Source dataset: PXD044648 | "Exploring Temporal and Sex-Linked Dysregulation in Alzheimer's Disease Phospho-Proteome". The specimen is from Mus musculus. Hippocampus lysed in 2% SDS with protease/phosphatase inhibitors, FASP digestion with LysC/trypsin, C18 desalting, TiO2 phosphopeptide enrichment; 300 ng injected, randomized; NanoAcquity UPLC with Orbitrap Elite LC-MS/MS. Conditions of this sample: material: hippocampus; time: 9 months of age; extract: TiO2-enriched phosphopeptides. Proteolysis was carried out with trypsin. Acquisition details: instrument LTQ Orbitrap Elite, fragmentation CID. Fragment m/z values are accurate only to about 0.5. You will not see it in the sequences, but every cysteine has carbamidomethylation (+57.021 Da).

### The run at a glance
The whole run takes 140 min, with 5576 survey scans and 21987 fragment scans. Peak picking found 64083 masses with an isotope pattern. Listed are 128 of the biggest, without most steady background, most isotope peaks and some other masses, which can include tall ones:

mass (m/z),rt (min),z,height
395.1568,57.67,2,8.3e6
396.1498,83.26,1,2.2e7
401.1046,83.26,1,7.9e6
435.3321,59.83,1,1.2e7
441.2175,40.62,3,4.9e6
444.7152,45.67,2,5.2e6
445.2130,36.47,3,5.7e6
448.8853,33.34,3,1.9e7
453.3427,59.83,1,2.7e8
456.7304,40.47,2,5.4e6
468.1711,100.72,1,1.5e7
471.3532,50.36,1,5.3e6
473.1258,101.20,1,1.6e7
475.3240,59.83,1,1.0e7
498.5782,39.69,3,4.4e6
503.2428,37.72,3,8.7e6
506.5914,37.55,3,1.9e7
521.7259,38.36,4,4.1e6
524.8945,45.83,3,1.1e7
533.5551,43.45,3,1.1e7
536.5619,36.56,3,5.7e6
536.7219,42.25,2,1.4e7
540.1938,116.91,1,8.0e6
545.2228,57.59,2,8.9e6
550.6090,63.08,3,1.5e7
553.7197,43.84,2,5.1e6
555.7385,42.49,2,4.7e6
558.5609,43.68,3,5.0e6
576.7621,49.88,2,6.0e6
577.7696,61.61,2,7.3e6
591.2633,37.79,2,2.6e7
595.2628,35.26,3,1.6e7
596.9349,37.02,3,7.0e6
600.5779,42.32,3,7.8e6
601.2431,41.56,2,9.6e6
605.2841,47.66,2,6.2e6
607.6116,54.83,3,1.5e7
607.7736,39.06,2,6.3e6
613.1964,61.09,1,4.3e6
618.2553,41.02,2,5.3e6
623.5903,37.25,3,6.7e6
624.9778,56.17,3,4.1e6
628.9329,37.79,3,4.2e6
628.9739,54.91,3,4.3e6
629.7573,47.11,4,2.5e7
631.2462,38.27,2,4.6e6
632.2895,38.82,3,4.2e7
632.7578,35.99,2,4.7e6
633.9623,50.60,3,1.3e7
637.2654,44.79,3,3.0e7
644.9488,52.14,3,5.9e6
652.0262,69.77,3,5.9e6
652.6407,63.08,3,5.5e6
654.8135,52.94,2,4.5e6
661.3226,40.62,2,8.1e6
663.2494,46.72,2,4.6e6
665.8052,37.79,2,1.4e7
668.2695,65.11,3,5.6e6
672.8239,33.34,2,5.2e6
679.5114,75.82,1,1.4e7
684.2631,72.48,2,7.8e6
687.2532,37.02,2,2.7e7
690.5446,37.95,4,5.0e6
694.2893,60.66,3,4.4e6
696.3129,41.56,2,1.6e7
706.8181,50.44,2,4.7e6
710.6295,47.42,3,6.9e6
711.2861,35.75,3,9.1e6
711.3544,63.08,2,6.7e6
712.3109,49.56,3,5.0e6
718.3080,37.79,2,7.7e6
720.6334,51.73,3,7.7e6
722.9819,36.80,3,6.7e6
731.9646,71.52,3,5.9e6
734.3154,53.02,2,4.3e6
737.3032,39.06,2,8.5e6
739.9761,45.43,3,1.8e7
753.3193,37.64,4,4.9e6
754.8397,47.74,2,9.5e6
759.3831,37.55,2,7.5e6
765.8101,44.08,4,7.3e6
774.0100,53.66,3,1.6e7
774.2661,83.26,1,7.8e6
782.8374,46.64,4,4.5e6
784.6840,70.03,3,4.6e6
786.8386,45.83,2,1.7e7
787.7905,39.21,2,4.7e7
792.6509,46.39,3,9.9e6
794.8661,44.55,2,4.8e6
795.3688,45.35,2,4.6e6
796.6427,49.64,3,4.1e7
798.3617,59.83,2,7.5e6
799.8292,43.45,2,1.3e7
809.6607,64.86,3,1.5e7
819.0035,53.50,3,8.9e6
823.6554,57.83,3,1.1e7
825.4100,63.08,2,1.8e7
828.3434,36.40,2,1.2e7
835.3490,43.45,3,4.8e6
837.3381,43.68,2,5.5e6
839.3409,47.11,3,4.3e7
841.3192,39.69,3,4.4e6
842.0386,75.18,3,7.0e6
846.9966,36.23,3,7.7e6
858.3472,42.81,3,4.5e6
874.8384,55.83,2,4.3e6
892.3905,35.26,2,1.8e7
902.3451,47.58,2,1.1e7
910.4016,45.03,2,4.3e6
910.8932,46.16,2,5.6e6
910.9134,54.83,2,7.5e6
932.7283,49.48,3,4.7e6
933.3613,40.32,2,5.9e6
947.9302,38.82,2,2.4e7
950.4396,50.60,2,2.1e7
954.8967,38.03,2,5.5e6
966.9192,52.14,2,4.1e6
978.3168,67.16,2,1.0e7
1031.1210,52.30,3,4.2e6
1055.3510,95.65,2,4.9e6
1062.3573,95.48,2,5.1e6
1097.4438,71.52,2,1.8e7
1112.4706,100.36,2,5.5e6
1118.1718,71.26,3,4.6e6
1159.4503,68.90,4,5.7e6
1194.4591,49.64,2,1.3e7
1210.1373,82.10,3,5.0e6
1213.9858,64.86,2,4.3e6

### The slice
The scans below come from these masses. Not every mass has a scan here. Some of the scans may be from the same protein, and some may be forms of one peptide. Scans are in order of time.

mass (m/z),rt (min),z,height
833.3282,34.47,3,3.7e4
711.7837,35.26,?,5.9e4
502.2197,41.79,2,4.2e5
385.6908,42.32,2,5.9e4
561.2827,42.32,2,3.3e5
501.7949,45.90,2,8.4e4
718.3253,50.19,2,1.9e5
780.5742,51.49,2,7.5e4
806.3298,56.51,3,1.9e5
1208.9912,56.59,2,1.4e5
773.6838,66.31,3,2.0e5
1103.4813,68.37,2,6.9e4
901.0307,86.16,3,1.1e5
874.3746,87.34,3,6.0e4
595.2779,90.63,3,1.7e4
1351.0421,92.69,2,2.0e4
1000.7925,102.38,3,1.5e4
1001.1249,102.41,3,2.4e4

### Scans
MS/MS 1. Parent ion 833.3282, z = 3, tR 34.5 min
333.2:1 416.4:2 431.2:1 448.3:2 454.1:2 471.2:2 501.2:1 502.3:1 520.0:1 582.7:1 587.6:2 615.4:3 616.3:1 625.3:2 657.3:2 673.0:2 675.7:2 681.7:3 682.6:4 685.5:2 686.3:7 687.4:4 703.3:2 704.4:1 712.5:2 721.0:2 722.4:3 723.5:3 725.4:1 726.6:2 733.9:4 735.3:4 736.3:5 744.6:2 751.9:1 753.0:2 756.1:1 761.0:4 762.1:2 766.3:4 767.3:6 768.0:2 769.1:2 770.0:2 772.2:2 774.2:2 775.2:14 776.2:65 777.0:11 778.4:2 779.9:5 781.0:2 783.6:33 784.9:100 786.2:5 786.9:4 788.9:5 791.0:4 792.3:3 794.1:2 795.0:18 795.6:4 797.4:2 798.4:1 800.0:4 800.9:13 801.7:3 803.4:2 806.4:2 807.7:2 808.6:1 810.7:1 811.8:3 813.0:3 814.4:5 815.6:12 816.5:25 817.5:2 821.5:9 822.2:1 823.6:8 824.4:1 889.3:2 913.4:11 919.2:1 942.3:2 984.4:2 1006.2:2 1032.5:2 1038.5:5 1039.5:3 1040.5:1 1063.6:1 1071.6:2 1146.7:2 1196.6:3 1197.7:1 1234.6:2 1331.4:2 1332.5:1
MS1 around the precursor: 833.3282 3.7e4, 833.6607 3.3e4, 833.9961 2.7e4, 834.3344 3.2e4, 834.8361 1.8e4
Peptide: S[Phospho]PTSDHVNGHCTSPTSQSCSSGK
ID confidence: 60%
Alternatives: SPTSDHVNGHCTS[Phospho]PTSQSCSSGK (confidence 15%); SPTS[Phospho]DHVNGHCTSPTSQSCSSGK (confidence 5%)
From: Syntaxin-binding protein 5-like (Stxbp5l, Q5DQR4), if the peptide is right
Fragment matches (best match):
1038.5	y10
791.0	y15++
784.9	b22+++
735.3	y7-H2O
736.3	y7-NH3
681.7	b13-H3PO4++
776.2	a7
800.9	prec-H3PO4+++
1039.5	y10 M+1

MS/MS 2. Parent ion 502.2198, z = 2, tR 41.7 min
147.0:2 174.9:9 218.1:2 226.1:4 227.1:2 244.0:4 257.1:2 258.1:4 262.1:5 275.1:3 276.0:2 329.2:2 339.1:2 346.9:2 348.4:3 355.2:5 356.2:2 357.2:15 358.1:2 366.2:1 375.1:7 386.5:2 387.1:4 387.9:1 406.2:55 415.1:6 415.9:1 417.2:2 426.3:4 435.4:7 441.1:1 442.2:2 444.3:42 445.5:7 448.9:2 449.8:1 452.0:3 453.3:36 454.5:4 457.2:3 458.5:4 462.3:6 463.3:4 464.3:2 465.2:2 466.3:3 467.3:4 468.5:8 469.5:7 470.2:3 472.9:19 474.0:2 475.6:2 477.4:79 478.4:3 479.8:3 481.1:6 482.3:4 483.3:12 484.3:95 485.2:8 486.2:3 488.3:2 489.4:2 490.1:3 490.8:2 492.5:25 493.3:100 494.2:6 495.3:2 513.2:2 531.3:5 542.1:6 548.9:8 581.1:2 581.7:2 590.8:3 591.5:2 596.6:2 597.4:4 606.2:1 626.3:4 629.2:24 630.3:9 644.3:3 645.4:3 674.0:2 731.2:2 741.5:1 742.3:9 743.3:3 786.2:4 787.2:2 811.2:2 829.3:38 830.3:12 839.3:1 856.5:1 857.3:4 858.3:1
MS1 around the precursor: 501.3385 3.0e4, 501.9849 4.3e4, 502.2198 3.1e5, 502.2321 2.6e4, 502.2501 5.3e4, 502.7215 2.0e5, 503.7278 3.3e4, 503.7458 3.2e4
Peptide: SSS[Phospho]ISSIDK
ID confidence: 80%
Alternatives: SSSISS[Phospho]IDK (confidence 10%); SSSIS[Phospho]SIDK (confidence 5%)
From: Syntaxin-binding protein 5-like (Stxbp5l, Q5DQR4)
Fragment matches (best match):
262.1	y2
375.1	y3
829.3	y7
174.9	b2
542.1	b5
629.2	b6
742.3	b7
857.3	b8
406.2	y7-H2O++
357.2	y3-H2O or b4-H3PO4
453.3	prec-H3PO4++
493.3	prec-H2O++
630.3	b6 M+1
743.3	b7 M+1
830.3	y7 M+1
858.3	b8 M+1

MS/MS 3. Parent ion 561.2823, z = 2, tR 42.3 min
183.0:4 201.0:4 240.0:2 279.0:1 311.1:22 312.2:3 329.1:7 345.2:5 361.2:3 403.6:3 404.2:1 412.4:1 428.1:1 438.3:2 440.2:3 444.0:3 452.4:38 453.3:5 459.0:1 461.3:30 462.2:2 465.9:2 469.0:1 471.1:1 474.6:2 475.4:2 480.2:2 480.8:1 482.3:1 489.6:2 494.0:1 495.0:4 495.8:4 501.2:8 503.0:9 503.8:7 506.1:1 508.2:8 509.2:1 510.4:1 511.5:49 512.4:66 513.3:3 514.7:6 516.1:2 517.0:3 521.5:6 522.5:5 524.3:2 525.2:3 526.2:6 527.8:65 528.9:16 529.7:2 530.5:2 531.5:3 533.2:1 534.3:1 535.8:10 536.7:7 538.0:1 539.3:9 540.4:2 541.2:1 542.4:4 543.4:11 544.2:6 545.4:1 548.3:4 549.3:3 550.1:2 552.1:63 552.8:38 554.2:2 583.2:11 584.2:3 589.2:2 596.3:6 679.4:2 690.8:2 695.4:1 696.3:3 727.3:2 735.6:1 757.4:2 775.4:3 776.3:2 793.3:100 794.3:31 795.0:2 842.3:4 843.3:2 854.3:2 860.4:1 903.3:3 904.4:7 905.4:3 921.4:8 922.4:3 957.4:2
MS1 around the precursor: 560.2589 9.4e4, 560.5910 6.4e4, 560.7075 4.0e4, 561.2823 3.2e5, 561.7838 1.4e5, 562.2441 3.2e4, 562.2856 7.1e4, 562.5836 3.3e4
Peptide: VTQPLGT[Phospho]PTK
ID confidence: 98%
Alternatives: nothing close
From: Nitric oxide synthase 1 (Nos1, Q9Z0J4)
Fragment matches:
345.2	y3
526.2	y4
583.2	y5
696.3	y6
793.3	y7
921.4	y8
461.3	y8++
201.0	b2
329.1	b3
539.3	b5
596.3	b6
508.2	y4-H2O
695.4	y7-H3PO4
775.4	y7-H2O
903.3	y8-H2O
904.4	y8-NH3
503.0	y9-H2O++
183.0	b2-H2O
311.1	b3-H2O
679.4	b7-H3PO4
512.4	prec-H3PO4++
552.1	prec-H2O++
540.4	b5 M+1
584.2	y5 M+1
794.3	y7 M+1
905.4	y8-NH3 M+1
922.4	y8 M+1

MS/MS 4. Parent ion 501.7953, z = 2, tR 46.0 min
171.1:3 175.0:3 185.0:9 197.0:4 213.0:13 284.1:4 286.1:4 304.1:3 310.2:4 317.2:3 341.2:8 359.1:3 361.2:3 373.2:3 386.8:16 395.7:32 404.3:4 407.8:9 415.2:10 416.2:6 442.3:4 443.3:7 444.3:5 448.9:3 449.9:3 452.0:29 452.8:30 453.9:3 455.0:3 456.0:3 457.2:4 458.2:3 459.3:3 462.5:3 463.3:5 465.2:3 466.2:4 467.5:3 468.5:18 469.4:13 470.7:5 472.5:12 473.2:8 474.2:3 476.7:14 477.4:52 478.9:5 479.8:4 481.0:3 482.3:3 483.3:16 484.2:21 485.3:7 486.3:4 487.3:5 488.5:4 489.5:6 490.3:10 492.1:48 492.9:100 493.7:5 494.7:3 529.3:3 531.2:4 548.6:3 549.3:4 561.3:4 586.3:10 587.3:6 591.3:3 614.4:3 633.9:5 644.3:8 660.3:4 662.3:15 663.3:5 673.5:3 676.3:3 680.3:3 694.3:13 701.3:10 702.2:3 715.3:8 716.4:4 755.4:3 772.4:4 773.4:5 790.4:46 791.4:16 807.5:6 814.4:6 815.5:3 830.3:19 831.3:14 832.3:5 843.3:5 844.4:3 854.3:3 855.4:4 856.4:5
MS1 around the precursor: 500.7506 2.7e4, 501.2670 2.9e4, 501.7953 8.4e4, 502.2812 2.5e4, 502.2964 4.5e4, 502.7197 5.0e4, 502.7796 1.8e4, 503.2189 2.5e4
Peptide: LVQTAELTK
ID confidence: 90%
Alternatives: nothing close
From: Glia maturation factor beta (Gmfb, Q9CQI3) (or a close relative)
Fragment matches:
361.2	y3
490.3	y4
561.3	y5
662.3	y6
790.4	y7
395.7	y7++
213.0	b2
341.2	b3
442.3	b4
755.4	b7
856.4	b8
644.3	y6-H2O
772.4	y7-H2O
386.8	y7-H2O++
185.0	a2
492.9	prec-H2O++
663.3	y6 M+1
791.4	y7 M+1

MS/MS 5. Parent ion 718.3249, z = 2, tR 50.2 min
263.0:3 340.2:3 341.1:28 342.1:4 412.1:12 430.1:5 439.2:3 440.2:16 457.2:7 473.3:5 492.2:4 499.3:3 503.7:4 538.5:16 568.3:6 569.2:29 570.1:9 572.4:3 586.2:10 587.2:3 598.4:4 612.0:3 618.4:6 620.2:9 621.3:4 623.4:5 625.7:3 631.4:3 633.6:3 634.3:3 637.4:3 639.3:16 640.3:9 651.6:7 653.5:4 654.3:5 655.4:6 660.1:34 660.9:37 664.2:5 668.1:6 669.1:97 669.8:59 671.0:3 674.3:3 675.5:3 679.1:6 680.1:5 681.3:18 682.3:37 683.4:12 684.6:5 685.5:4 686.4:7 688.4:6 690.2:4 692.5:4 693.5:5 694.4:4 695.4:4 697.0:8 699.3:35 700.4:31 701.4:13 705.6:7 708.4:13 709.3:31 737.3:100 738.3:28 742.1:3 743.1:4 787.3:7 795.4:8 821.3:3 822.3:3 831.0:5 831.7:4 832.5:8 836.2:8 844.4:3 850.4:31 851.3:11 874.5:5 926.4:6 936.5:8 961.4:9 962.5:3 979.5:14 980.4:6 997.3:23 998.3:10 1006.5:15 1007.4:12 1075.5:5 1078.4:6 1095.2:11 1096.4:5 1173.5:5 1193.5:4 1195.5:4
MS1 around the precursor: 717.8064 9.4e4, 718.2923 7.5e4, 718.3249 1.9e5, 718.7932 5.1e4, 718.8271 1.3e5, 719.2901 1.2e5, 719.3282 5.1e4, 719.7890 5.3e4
Peptide: QNDVEIPS[Phospho]PTQK
ID confidence: 98%
Alternatives: nothing close
From: Phosphodiesterase (Pde4b, B1AWC9)
Fragment matches:
473.3	y4
737.3	y6
850.4	y7
979.5	y8
1078.4	y9
1193.5	y10
457.2	b4
586.2	b5
699.3	b6
639.3	y6-H3PO4
961.4	y8-H2O
340.2	b3-H2O
341.1	b3-NH3
439.2	b4-H2O
440.2	b4-NH3
568.3	b5-H2O
569.2	b5-NH3
681.3	b6-H2O
682.3	b6-NH3
669.1	prec-H3PO4++
709.3	prec-H2O++
570.1	b5-NH3 M+1
587.2	b5 M+1
683.4	b6-NH3 M+1
738.3	y6 M+1
851.3	y7 M+1
980.4	y8 M+1

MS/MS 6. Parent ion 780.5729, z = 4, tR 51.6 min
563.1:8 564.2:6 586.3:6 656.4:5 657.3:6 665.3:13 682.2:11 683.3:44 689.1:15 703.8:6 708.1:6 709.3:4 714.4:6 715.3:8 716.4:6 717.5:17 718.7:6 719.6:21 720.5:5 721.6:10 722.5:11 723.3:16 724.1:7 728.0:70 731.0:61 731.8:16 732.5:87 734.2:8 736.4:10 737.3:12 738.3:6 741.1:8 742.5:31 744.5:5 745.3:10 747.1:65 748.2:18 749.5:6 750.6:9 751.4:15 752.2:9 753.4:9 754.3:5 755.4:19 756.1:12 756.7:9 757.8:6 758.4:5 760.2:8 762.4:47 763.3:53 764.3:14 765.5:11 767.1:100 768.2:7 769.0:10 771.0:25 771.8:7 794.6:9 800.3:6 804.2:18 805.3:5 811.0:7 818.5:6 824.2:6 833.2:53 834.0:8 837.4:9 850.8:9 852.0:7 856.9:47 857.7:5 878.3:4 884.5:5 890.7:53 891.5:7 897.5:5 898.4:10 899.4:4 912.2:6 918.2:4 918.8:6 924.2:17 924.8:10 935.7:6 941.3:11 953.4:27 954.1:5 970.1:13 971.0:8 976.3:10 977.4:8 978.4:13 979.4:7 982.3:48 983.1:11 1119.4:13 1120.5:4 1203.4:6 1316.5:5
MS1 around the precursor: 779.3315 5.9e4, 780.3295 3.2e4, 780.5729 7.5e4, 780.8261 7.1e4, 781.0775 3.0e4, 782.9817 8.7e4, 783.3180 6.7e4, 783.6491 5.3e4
Peptide: no reliable match

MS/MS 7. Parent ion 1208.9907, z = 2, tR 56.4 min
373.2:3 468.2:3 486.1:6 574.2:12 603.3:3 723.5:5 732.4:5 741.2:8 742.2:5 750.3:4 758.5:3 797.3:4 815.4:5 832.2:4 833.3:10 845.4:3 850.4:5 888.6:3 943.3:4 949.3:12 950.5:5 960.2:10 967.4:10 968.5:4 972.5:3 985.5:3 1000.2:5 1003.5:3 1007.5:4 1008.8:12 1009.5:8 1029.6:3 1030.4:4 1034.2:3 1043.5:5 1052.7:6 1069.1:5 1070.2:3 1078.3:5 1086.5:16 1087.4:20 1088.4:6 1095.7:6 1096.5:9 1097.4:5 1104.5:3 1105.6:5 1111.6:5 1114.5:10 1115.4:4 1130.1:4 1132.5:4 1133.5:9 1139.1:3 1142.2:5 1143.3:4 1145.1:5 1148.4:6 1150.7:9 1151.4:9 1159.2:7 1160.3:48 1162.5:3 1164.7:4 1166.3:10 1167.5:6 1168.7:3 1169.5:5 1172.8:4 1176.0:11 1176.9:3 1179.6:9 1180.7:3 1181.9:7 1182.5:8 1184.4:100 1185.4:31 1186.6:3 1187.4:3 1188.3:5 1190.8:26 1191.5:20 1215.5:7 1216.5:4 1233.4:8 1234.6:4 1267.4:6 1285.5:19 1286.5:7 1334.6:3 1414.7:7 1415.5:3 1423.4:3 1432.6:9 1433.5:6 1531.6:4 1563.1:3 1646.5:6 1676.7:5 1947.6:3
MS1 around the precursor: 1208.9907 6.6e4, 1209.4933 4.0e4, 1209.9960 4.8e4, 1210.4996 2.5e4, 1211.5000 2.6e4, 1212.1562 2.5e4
Peptide: EPSSPGTDDVFTPGSSDS[Phospho]PSSQR
ID confidence: 95%
Alternatives: nothing close
From: Sodium/hydrogen exchanger 1 (Slc9a1, Q61165)
Fragment matches:
574.2	y5
741.2	y6
943.3	y8
1030.4	y9
1087.4	y10
1184.4	y11
1285.5	y12
1432.6	y13
1531.6	y14
1008.8	y19++
985.5	b10
1132.5	b11
1233.4	b12
1676.7	b17
845.4	y8-H3PO4
1086.5	y11-H3PO4
1166.3	y11-H2O
1267.4	y12-H2O
1334.6	y13-H3PO4
1003.5	y20-H3PO4++
967.4	b10-H2O
1114.5	b11-H2O
1215.5	b12-H2O
960.2	y18++ or y19-H3PO4++
1160.3	prec-H3PO4++
968.5	b10-H2O M+1
1088.4	y10 M+1
1115.4	b11-H2O M+1
1185.4	y11 M+1
1216.5	b12-H2O M+1
1234.6	b12 M+1
1286.5	y12 M+1

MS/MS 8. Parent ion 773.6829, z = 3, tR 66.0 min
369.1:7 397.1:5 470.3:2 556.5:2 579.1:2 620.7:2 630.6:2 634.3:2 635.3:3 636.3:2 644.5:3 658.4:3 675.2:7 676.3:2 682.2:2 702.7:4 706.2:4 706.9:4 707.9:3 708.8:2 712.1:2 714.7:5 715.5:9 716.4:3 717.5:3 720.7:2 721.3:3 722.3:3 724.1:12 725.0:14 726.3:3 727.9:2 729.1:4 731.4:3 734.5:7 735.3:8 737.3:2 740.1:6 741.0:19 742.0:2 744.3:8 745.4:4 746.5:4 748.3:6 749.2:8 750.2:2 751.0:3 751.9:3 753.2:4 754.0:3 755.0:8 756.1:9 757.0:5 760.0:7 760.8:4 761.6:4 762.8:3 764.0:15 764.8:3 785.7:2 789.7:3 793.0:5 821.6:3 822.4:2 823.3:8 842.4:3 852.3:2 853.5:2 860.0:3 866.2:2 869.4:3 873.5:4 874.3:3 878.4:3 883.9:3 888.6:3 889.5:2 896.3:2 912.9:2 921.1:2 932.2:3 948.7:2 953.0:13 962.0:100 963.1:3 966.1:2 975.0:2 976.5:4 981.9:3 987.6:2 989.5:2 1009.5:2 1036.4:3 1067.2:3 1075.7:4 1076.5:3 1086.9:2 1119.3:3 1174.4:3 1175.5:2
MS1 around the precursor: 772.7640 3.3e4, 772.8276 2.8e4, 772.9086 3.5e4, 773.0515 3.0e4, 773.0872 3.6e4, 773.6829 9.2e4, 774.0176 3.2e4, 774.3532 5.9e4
Peptide: [Gln->pyro-Glu]-QADVPAAVT[Phospho]DAAATTPAAEDAATK
ID confidence: 35%
Alternatives: [Gln->pyro-Glu]-QADVPAAVTDAAAT[Phospho]TPAAEDAATK (confidence 30%); [Gln->pyro-Glu]-QADVPAAVTDAAATT[Phospho]PAAEDAATK (confidence 25%)
From: Neuromodulin (Gap43, P06837)
Fragment matches (best match):
634.3	y6
873.5	y9
962.0	y20++
735.3	b8
724.1	b15++
744.3	y16-H3PO4++
953.0	y20-H2O++
741.0	prec-H3PO4+++
874.3	y9 M+1

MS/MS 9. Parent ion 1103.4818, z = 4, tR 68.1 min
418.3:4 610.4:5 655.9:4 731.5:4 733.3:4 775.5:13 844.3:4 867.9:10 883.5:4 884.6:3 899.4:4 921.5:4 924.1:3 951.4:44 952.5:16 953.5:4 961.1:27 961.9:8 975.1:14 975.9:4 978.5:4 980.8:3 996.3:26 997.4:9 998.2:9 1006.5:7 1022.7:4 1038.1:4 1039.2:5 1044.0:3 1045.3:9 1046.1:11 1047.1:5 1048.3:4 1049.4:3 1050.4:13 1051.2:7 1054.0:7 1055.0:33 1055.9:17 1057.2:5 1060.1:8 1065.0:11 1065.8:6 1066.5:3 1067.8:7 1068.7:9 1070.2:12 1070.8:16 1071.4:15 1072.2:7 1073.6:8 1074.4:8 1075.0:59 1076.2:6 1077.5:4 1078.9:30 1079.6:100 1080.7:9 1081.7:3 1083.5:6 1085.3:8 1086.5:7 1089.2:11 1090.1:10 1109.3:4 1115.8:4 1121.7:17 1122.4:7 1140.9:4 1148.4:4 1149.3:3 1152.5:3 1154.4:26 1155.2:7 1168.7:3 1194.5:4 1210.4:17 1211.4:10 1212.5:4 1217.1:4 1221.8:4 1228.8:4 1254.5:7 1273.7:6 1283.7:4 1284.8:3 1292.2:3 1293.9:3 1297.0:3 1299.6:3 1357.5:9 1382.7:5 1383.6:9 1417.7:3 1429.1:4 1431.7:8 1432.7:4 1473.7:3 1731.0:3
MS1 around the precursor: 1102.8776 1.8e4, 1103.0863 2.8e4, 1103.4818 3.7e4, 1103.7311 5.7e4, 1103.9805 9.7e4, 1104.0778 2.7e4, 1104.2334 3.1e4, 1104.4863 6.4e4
Peptide: KDVPLGPEDPKEEDGSFDYSDEDNKPLQGSQT[Phospho]S[Phospho]LDGTIK
ID confidence: 25%
Alternatives: KDVPLGPEDPKEEDGSFDYSDEDNKPLQGS[Phospho]QTS[Phospho]LDGTIK (confidence 15%); KDVPLGPEDPKEEDGSFDYSDEDNKPLQGS[Phospho]QT[Phospho]SLDGTIK (confidence 15%); KDVPLGPEDPKEEDGSFDYS[Phospho]DEDNKPLQGS[Phospho]QTSLDGTIK (confidence 5%)
From: Neurofascin (Nfasc, Q810U3), if the peptide is right
Fragment matches (best match):
418.3	y4
1122.4	y9
1046.1	y18++
1431.7	y25++
1154.4	y30+++
610.4	b6
951.4	b9
775.5	b14++
1060.1	b19++
1382.7	y25-H3PO4++
1417.7	b13-NH3
1121.7	y30-H3PO4+++ or y29+++
952.5	b9 M+1

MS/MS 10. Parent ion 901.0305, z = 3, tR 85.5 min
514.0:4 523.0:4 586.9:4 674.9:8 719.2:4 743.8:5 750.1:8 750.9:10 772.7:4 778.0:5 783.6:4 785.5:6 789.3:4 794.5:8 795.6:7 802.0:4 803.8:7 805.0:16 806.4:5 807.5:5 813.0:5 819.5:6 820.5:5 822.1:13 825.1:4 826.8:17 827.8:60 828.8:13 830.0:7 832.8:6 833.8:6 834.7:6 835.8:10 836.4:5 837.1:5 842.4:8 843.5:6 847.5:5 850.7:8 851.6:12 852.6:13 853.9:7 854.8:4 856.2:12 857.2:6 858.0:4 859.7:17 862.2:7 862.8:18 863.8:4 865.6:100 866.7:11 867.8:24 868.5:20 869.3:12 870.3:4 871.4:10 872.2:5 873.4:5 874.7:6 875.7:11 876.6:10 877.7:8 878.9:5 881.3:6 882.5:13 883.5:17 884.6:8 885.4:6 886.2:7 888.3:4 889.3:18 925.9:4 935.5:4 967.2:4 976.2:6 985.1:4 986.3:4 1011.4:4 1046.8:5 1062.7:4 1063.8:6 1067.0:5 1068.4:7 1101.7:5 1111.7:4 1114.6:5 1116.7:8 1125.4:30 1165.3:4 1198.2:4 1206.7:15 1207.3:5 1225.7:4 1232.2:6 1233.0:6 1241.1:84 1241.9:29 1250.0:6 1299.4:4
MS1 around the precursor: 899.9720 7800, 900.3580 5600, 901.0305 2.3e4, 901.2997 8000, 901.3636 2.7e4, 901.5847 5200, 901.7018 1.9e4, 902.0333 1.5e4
Peptide: DKEETEGNES[Phospho]SEATS[Phospho]PVNAIYSLA
ID confidence: 30%
Alternatives: DKEETEGNESS[Phospho]EATS[Phospho]PVNAIYSLA (confidence 25%); DKEET[Phospho]EGNESSEATS[Phospho]PVNAIYSLA (confidence 15%)
From: Neurofascin (Nfasc, Q810U3), if the peptide is right
Fragment matches (best match):
1114.6	y10
789.3	b7
1125.4	b20++
1206.7	b21++
1241.1	b22-H2O++
868.5	prec-H3PO4+++

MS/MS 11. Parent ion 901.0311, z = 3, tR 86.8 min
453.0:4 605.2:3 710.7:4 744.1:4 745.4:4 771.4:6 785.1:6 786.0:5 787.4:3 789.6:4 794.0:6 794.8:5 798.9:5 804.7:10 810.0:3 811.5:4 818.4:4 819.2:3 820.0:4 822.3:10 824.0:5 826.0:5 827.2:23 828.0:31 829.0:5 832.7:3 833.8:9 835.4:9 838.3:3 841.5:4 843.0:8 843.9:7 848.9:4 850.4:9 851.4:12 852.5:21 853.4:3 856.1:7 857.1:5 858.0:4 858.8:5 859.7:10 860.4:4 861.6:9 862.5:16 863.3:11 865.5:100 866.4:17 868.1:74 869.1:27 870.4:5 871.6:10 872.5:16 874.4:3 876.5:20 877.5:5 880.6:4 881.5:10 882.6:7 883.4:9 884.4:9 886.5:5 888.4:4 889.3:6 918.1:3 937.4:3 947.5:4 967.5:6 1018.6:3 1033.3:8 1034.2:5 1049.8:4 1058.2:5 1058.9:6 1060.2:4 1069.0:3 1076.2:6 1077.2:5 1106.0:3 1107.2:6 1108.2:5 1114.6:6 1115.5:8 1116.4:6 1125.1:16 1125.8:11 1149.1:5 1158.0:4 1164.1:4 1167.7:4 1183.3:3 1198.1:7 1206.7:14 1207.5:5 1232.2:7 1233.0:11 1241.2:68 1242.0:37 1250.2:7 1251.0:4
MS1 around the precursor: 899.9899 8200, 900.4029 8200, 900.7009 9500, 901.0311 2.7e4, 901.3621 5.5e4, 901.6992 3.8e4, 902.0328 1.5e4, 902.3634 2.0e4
Peptide: DKEETEGNES[Phospho]SEATS[Phospho]PVNAIYSLA
ID confidence: 35%
Alternatives: DKEETEGNESS[Phospho]EATS[Phospho]PVNAIYSLA (confidence 30%); DKEET[Phospho]EGNESSEATS[Phospho]PVNAIYSLA (confidence 20%)
From: Neurofascin (Nfasc, Q810U3)
Fragment matches (best match):
850.4	y8
947.5	y9
1114.6	y10
1125.1	b20++
1206.7	b21++
745.4	b14-H3PO4++
1241.2	b22-H2O++
868.1	prec-H3PO4+++

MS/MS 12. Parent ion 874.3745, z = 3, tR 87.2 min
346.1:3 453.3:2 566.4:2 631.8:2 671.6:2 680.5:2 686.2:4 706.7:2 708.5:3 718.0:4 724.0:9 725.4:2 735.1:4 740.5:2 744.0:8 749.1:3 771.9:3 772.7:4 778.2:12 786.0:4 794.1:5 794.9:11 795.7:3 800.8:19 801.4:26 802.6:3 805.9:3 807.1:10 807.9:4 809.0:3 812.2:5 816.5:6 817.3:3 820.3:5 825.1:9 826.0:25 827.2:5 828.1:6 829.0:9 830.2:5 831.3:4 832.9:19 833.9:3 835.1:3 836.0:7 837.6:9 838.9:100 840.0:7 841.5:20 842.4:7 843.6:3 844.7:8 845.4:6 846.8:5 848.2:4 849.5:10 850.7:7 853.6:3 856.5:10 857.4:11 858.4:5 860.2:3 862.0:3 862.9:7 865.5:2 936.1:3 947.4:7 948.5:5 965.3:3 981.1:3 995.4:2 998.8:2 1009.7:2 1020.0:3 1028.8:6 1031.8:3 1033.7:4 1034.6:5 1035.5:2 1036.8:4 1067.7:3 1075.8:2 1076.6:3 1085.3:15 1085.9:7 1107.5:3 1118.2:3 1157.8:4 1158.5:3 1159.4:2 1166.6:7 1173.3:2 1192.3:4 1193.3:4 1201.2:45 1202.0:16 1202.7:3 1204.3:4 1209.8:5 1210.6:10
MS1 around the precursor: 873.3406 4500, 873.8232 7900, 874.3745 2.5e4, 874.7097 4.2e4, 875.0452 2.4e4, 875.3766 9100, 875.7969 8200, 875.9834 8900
Peptide: DKEETEGNES[Phospho]SEATSPVNAIYSLA
ID confidence: 30%
Alternatives: DKEETEGNESS[Phospho]EATSPVNAIYSLA (confidence 30%); DKEET[Phospho]EGNESSEATSPVNAIYSLA (confidence 20%); DKEETEGNESSEATS[Phospho]PVNAIYSLA (confidence 5%)
From: Neurofascin (Nfasc, Q810U3)
Fragment matches (best match):
453.3	y4
566.4	y5
1034.6	y10
744.0	b13++
1085.3	b20++
829.0	b15-H2O++
1201.2	b22-H2O++
837.6	b16-H3PO4++ or b15++
1035.5	y10 M+1

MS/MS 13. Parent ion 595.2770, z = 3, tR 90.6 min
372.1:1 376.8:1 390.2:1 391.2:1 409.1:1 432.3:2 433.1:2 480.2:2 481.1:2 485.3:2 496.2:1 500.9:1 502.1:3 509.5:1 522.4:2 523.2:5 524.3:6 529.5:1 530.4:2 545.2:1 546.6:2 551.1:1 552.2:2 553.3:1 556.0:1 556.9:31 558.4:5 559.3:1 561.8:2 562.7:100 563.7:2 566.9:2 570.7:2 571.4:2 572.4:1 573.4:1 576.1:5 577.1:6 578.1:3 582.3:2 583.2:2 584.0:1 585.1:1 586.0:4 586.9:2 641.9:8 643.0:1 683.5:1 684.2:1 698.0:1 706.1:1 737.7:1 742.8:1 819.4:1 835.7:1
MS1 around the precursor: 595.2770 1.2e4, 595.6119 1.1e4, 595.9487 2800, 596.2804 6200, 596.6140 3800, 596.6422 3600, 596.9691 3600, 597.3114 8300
Peptide: QFLIS[Phospho]PPAS[Phospho]PPVGWK
ID confidence: 99%
Alternatives: nothing close
From: Calcipressin-1 (Rcan1, Q9JHG6) (or a close relative)
Fragment matches:
558.4	y10++
641.9	y11++
571.4	b5-H3PO4
562.7	prec-H3PO4+++

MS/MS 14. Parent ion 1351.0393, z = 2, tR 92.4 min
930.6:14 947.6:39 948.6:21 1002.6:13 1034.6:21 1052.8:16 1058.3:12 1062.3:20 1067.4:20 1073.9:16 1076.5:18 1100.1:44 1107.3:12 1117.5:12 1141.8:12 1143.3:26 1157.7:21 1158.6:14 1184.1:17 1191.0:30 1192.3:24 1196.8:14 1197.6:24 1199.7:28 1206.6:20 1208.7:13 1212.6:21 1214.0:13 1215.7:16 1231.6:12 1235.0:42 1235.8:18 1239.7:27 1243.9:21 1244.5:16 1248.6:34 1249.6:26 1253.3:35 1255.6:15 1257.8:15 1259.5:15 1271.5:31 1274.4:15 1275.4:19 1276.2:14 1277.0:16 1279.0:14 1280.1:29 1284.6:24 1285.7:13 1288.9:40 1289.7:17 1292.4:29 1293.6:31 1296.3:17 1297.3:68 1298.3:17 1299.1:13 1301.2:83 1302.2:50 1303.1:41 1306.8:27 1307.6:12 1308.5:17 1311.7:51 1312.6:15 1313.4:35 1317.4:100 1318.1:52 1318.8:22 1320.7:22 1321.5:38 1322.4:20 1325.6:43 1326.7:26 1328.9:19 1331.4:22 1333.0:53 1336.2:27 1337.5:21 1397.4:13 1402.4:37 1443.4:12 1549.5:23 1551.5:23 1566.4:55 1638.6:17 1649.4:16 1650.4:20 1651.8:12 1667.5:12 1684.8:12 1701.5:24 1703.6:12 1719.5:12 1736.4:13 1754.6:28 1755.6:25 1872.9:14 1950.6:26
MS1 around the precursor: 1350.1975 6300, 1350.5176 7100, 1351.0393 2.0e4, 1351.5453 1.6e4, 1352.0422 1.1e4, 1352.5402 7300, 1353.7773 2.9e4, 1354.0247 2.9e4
Peptide: DKEET[Phospho]EGNES[Phospho]SEATSPVNAIYSLA
ID confidence: 40%
Alternatives: DKEETEGNES[Phospho]S[Phospho]EATSPVNAIYSLA (confidence 25%); DKEET[Phospho]EGNESS[Phospho]EATSPVNAIYSLA (confidence 15%)
From: Neurofascin (Nfasc, Q810U3)
Fragment matches (best match):
947.6	y9
1034.6	y10
1206.6	y12
1293.6	y23++
1566.4	b13
1667.5	b14
1754.6	b15
1950.6	b17
1397.4	b12-H3PO4
1549.5	b13-NH3
948.6	y9 M+1
1755.6	b15 M+1

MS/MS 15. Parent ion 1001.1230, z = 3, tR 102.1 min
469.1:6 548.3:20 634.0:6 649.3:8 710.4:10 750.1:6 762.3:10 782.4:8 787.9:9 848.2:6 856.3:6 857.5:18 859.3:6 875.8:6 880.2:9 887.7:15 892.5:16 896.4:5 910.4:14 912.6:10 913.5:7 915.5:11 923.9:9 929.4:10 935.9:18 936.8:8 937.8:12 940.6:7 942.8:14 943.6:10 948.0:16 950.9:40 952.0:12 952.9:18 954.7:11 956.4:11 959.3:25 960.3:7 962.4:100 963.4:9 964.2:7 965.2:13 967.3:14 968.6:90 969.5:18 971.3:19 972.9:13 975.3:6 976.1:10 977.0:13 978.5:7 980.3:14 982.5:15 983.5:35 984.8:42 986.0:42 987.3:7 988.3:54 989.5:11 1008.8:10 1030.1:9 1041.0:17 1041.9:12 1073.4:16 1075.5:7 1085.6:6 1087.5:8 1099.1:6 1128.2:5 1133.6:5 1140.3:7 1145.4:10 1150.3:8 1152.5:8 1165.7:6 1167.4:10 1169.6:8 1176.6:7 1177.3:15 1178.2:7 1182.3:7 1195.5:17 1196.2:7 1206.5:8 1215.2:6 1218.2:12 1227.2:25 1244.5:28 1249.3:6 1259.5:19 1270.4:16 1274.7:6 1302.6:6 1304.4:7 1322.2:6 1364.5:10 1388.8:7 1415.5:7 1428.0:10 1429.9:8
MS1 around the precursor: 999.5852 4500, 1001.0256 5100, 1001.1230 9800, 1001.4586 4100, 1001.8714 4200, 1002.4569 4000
Peptide: DSELS[Phospho]PPTSAPSLVSFDDLAELTGQDTK picked at isotope +1
ID confidence: 55%
Alternatives: DSELSPPTSAPSLVS[Phospho]FDDLAELTGQDTK picked at isotope +1 (confidence 10%); DS[Phospho]ELSPPTSAPSLVSFDDLAELTGQDTK picked at isotope +1 (confidence 10%); DSELSPPTS[Phospho]APSLVSFDDLAELTGQDTK picked at isotope +1 (confidence 10%)
From: TNFAIP3-interacting protein 1 (Tnip1, Q9WUU8)
Fragment matches (best match):
548.3	y5
649.3	y6
762.3	y7
962.4	y9
1075.5	y10
1195.5	y23++
1176.6	b22++
1227.2	b23++
1428.0	b27++
896.4	b9-H3PO4
971.3	b19-H3PO4++
1218.2	b23-H2O++
1206.5	b24-H3PO4++

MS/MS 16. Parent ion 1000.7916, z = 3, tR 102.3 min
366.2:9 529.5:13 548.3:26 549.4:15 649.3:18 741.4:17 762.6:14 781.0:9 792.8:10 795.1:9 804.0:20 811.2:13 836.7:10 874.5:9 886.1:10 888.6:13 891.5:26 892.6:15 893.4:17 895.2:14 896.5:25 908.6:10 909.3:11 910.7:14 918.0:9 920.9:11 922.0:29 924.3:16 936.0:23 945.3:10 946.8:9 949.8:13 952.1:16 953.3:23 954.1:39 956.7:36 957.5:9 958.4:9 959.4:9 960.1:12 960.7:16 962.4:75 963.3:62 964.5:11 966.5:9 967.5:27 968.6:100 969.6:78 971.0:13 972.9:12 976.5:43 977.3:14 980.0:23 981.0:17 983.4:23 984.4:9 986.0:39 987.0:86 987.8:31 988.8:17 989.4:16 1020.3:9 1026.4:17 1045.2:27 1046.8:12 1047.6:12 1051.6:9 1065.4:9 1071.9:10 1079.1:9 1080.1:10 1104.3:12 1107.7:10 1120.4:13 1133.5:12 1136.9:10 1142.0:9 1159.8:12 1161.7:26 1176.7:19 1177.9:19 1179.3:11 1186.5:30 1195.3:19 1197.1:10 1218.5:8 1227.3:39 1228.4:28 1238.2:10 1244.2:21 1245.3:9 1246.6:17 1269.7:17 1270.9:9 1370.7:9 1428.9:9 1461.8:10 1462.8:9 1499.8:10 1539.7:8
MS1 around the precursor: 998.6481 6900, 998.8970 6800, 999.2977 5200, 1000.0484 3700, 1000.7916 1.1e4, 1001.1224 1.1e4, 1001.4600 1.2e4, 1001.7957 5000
Peptide: DSELS[Phospho]PPTSAPSLVSFDDLAELTGQDTK
ID confidence: 70%
Alternatives: DS[Phospho]ELSPPTSAPSLVSFDDLAELTGQDTK (confidence 15%)
From: TNFAIP3-interacting protein 1 (Tnip1, Q9WUU8)
Fragment matches (best match):
548.3	y5
649.3	y6
762.6	y7
891.5	y8
962.4	y9
1539.7	y14
1047.6	y20++
1195.3	y23++
1065.4	b10
1461.8	b14
1020.3	b19++
1176.7	b22++
1227.3	b23++
896.5	b9-H3PO4
976.5	b9-H2O
967.5	b10-H3PO4
971.0	b19-H3PO4++
892.6	y8 M+1
1462.8	b14 M+1

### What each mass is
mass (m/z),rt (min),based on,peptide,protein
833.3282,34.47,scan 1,S[Phospho]PTSDHVNGHCTSPTSQSCSSGK (uncertain),"Stxbp5l, if the peptide is right"
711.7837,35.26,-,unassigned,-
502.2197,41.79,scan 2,SSS[Phospho]ISSIDK (site uncertain),Stxbp5l
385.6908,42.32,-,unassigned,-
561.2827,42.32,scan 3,VTQPLGT[Phospho]PTK,Nos1
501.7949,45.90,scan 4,LVQTAELTK,Gmfb (or a close relative)
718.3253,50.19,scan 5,QNDVEIPS[Phospho]PTQK,Pde4b
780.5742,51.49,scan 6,unassigned,-
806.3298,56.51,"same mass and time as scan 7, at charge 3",EPSSPGTDDVFTPGSSDS[Phospho]PSSQR,Slc9a1
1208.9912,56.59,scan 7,EPSSPGTDDVFTPGSSDS[Phospho]PSSQR,Slc9a1
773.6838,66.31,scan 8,[Gln->pyro-Glu]-QADVPAAVT[Phospho]DAAATTPAAEDAATK (site uncertain),Gap43
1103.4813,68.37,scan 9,KDVPLGPEDPKEEDGSFDYSDEDNKPLQGSQT[Phospho]S[Phospho]LDGTIK (only a guess),"Nfasc, if the peptide is right"
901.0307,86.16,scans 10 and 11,DKEETEGNES[Phospho]SEATS[Phospho]PVNAIYSLA (site uncertain),Nfasc
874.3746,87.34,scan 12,DKEETEGNES[Phospho]SEATSPVNAIYSLA (site uncertain),Nfasc
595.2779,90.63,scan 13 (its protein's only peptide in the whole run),QFLIS[Phospho]PPAS[Phospho]PPVGWK,Rcan1 (or a close relative) (rests on one peptide)
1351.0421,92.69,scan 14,DKEET[Phospho]EGNES[Phospho]SEATSPVNAIYSLA (site uncertain),Nfasc
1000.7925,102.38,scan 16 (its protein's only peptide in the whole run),DSELS[Phospho]PPTSAPSLVSFDDLAELTGQDTK (site uncertain),Tnip1 (rests on one peptide)
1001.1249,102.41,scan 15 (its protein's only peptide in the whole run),DSELS[Phospho]PPTSAPSLVSFDDLAELTGQDTK picked at isotope +1 (site uncertain),Tnip1 (rests on one peptide)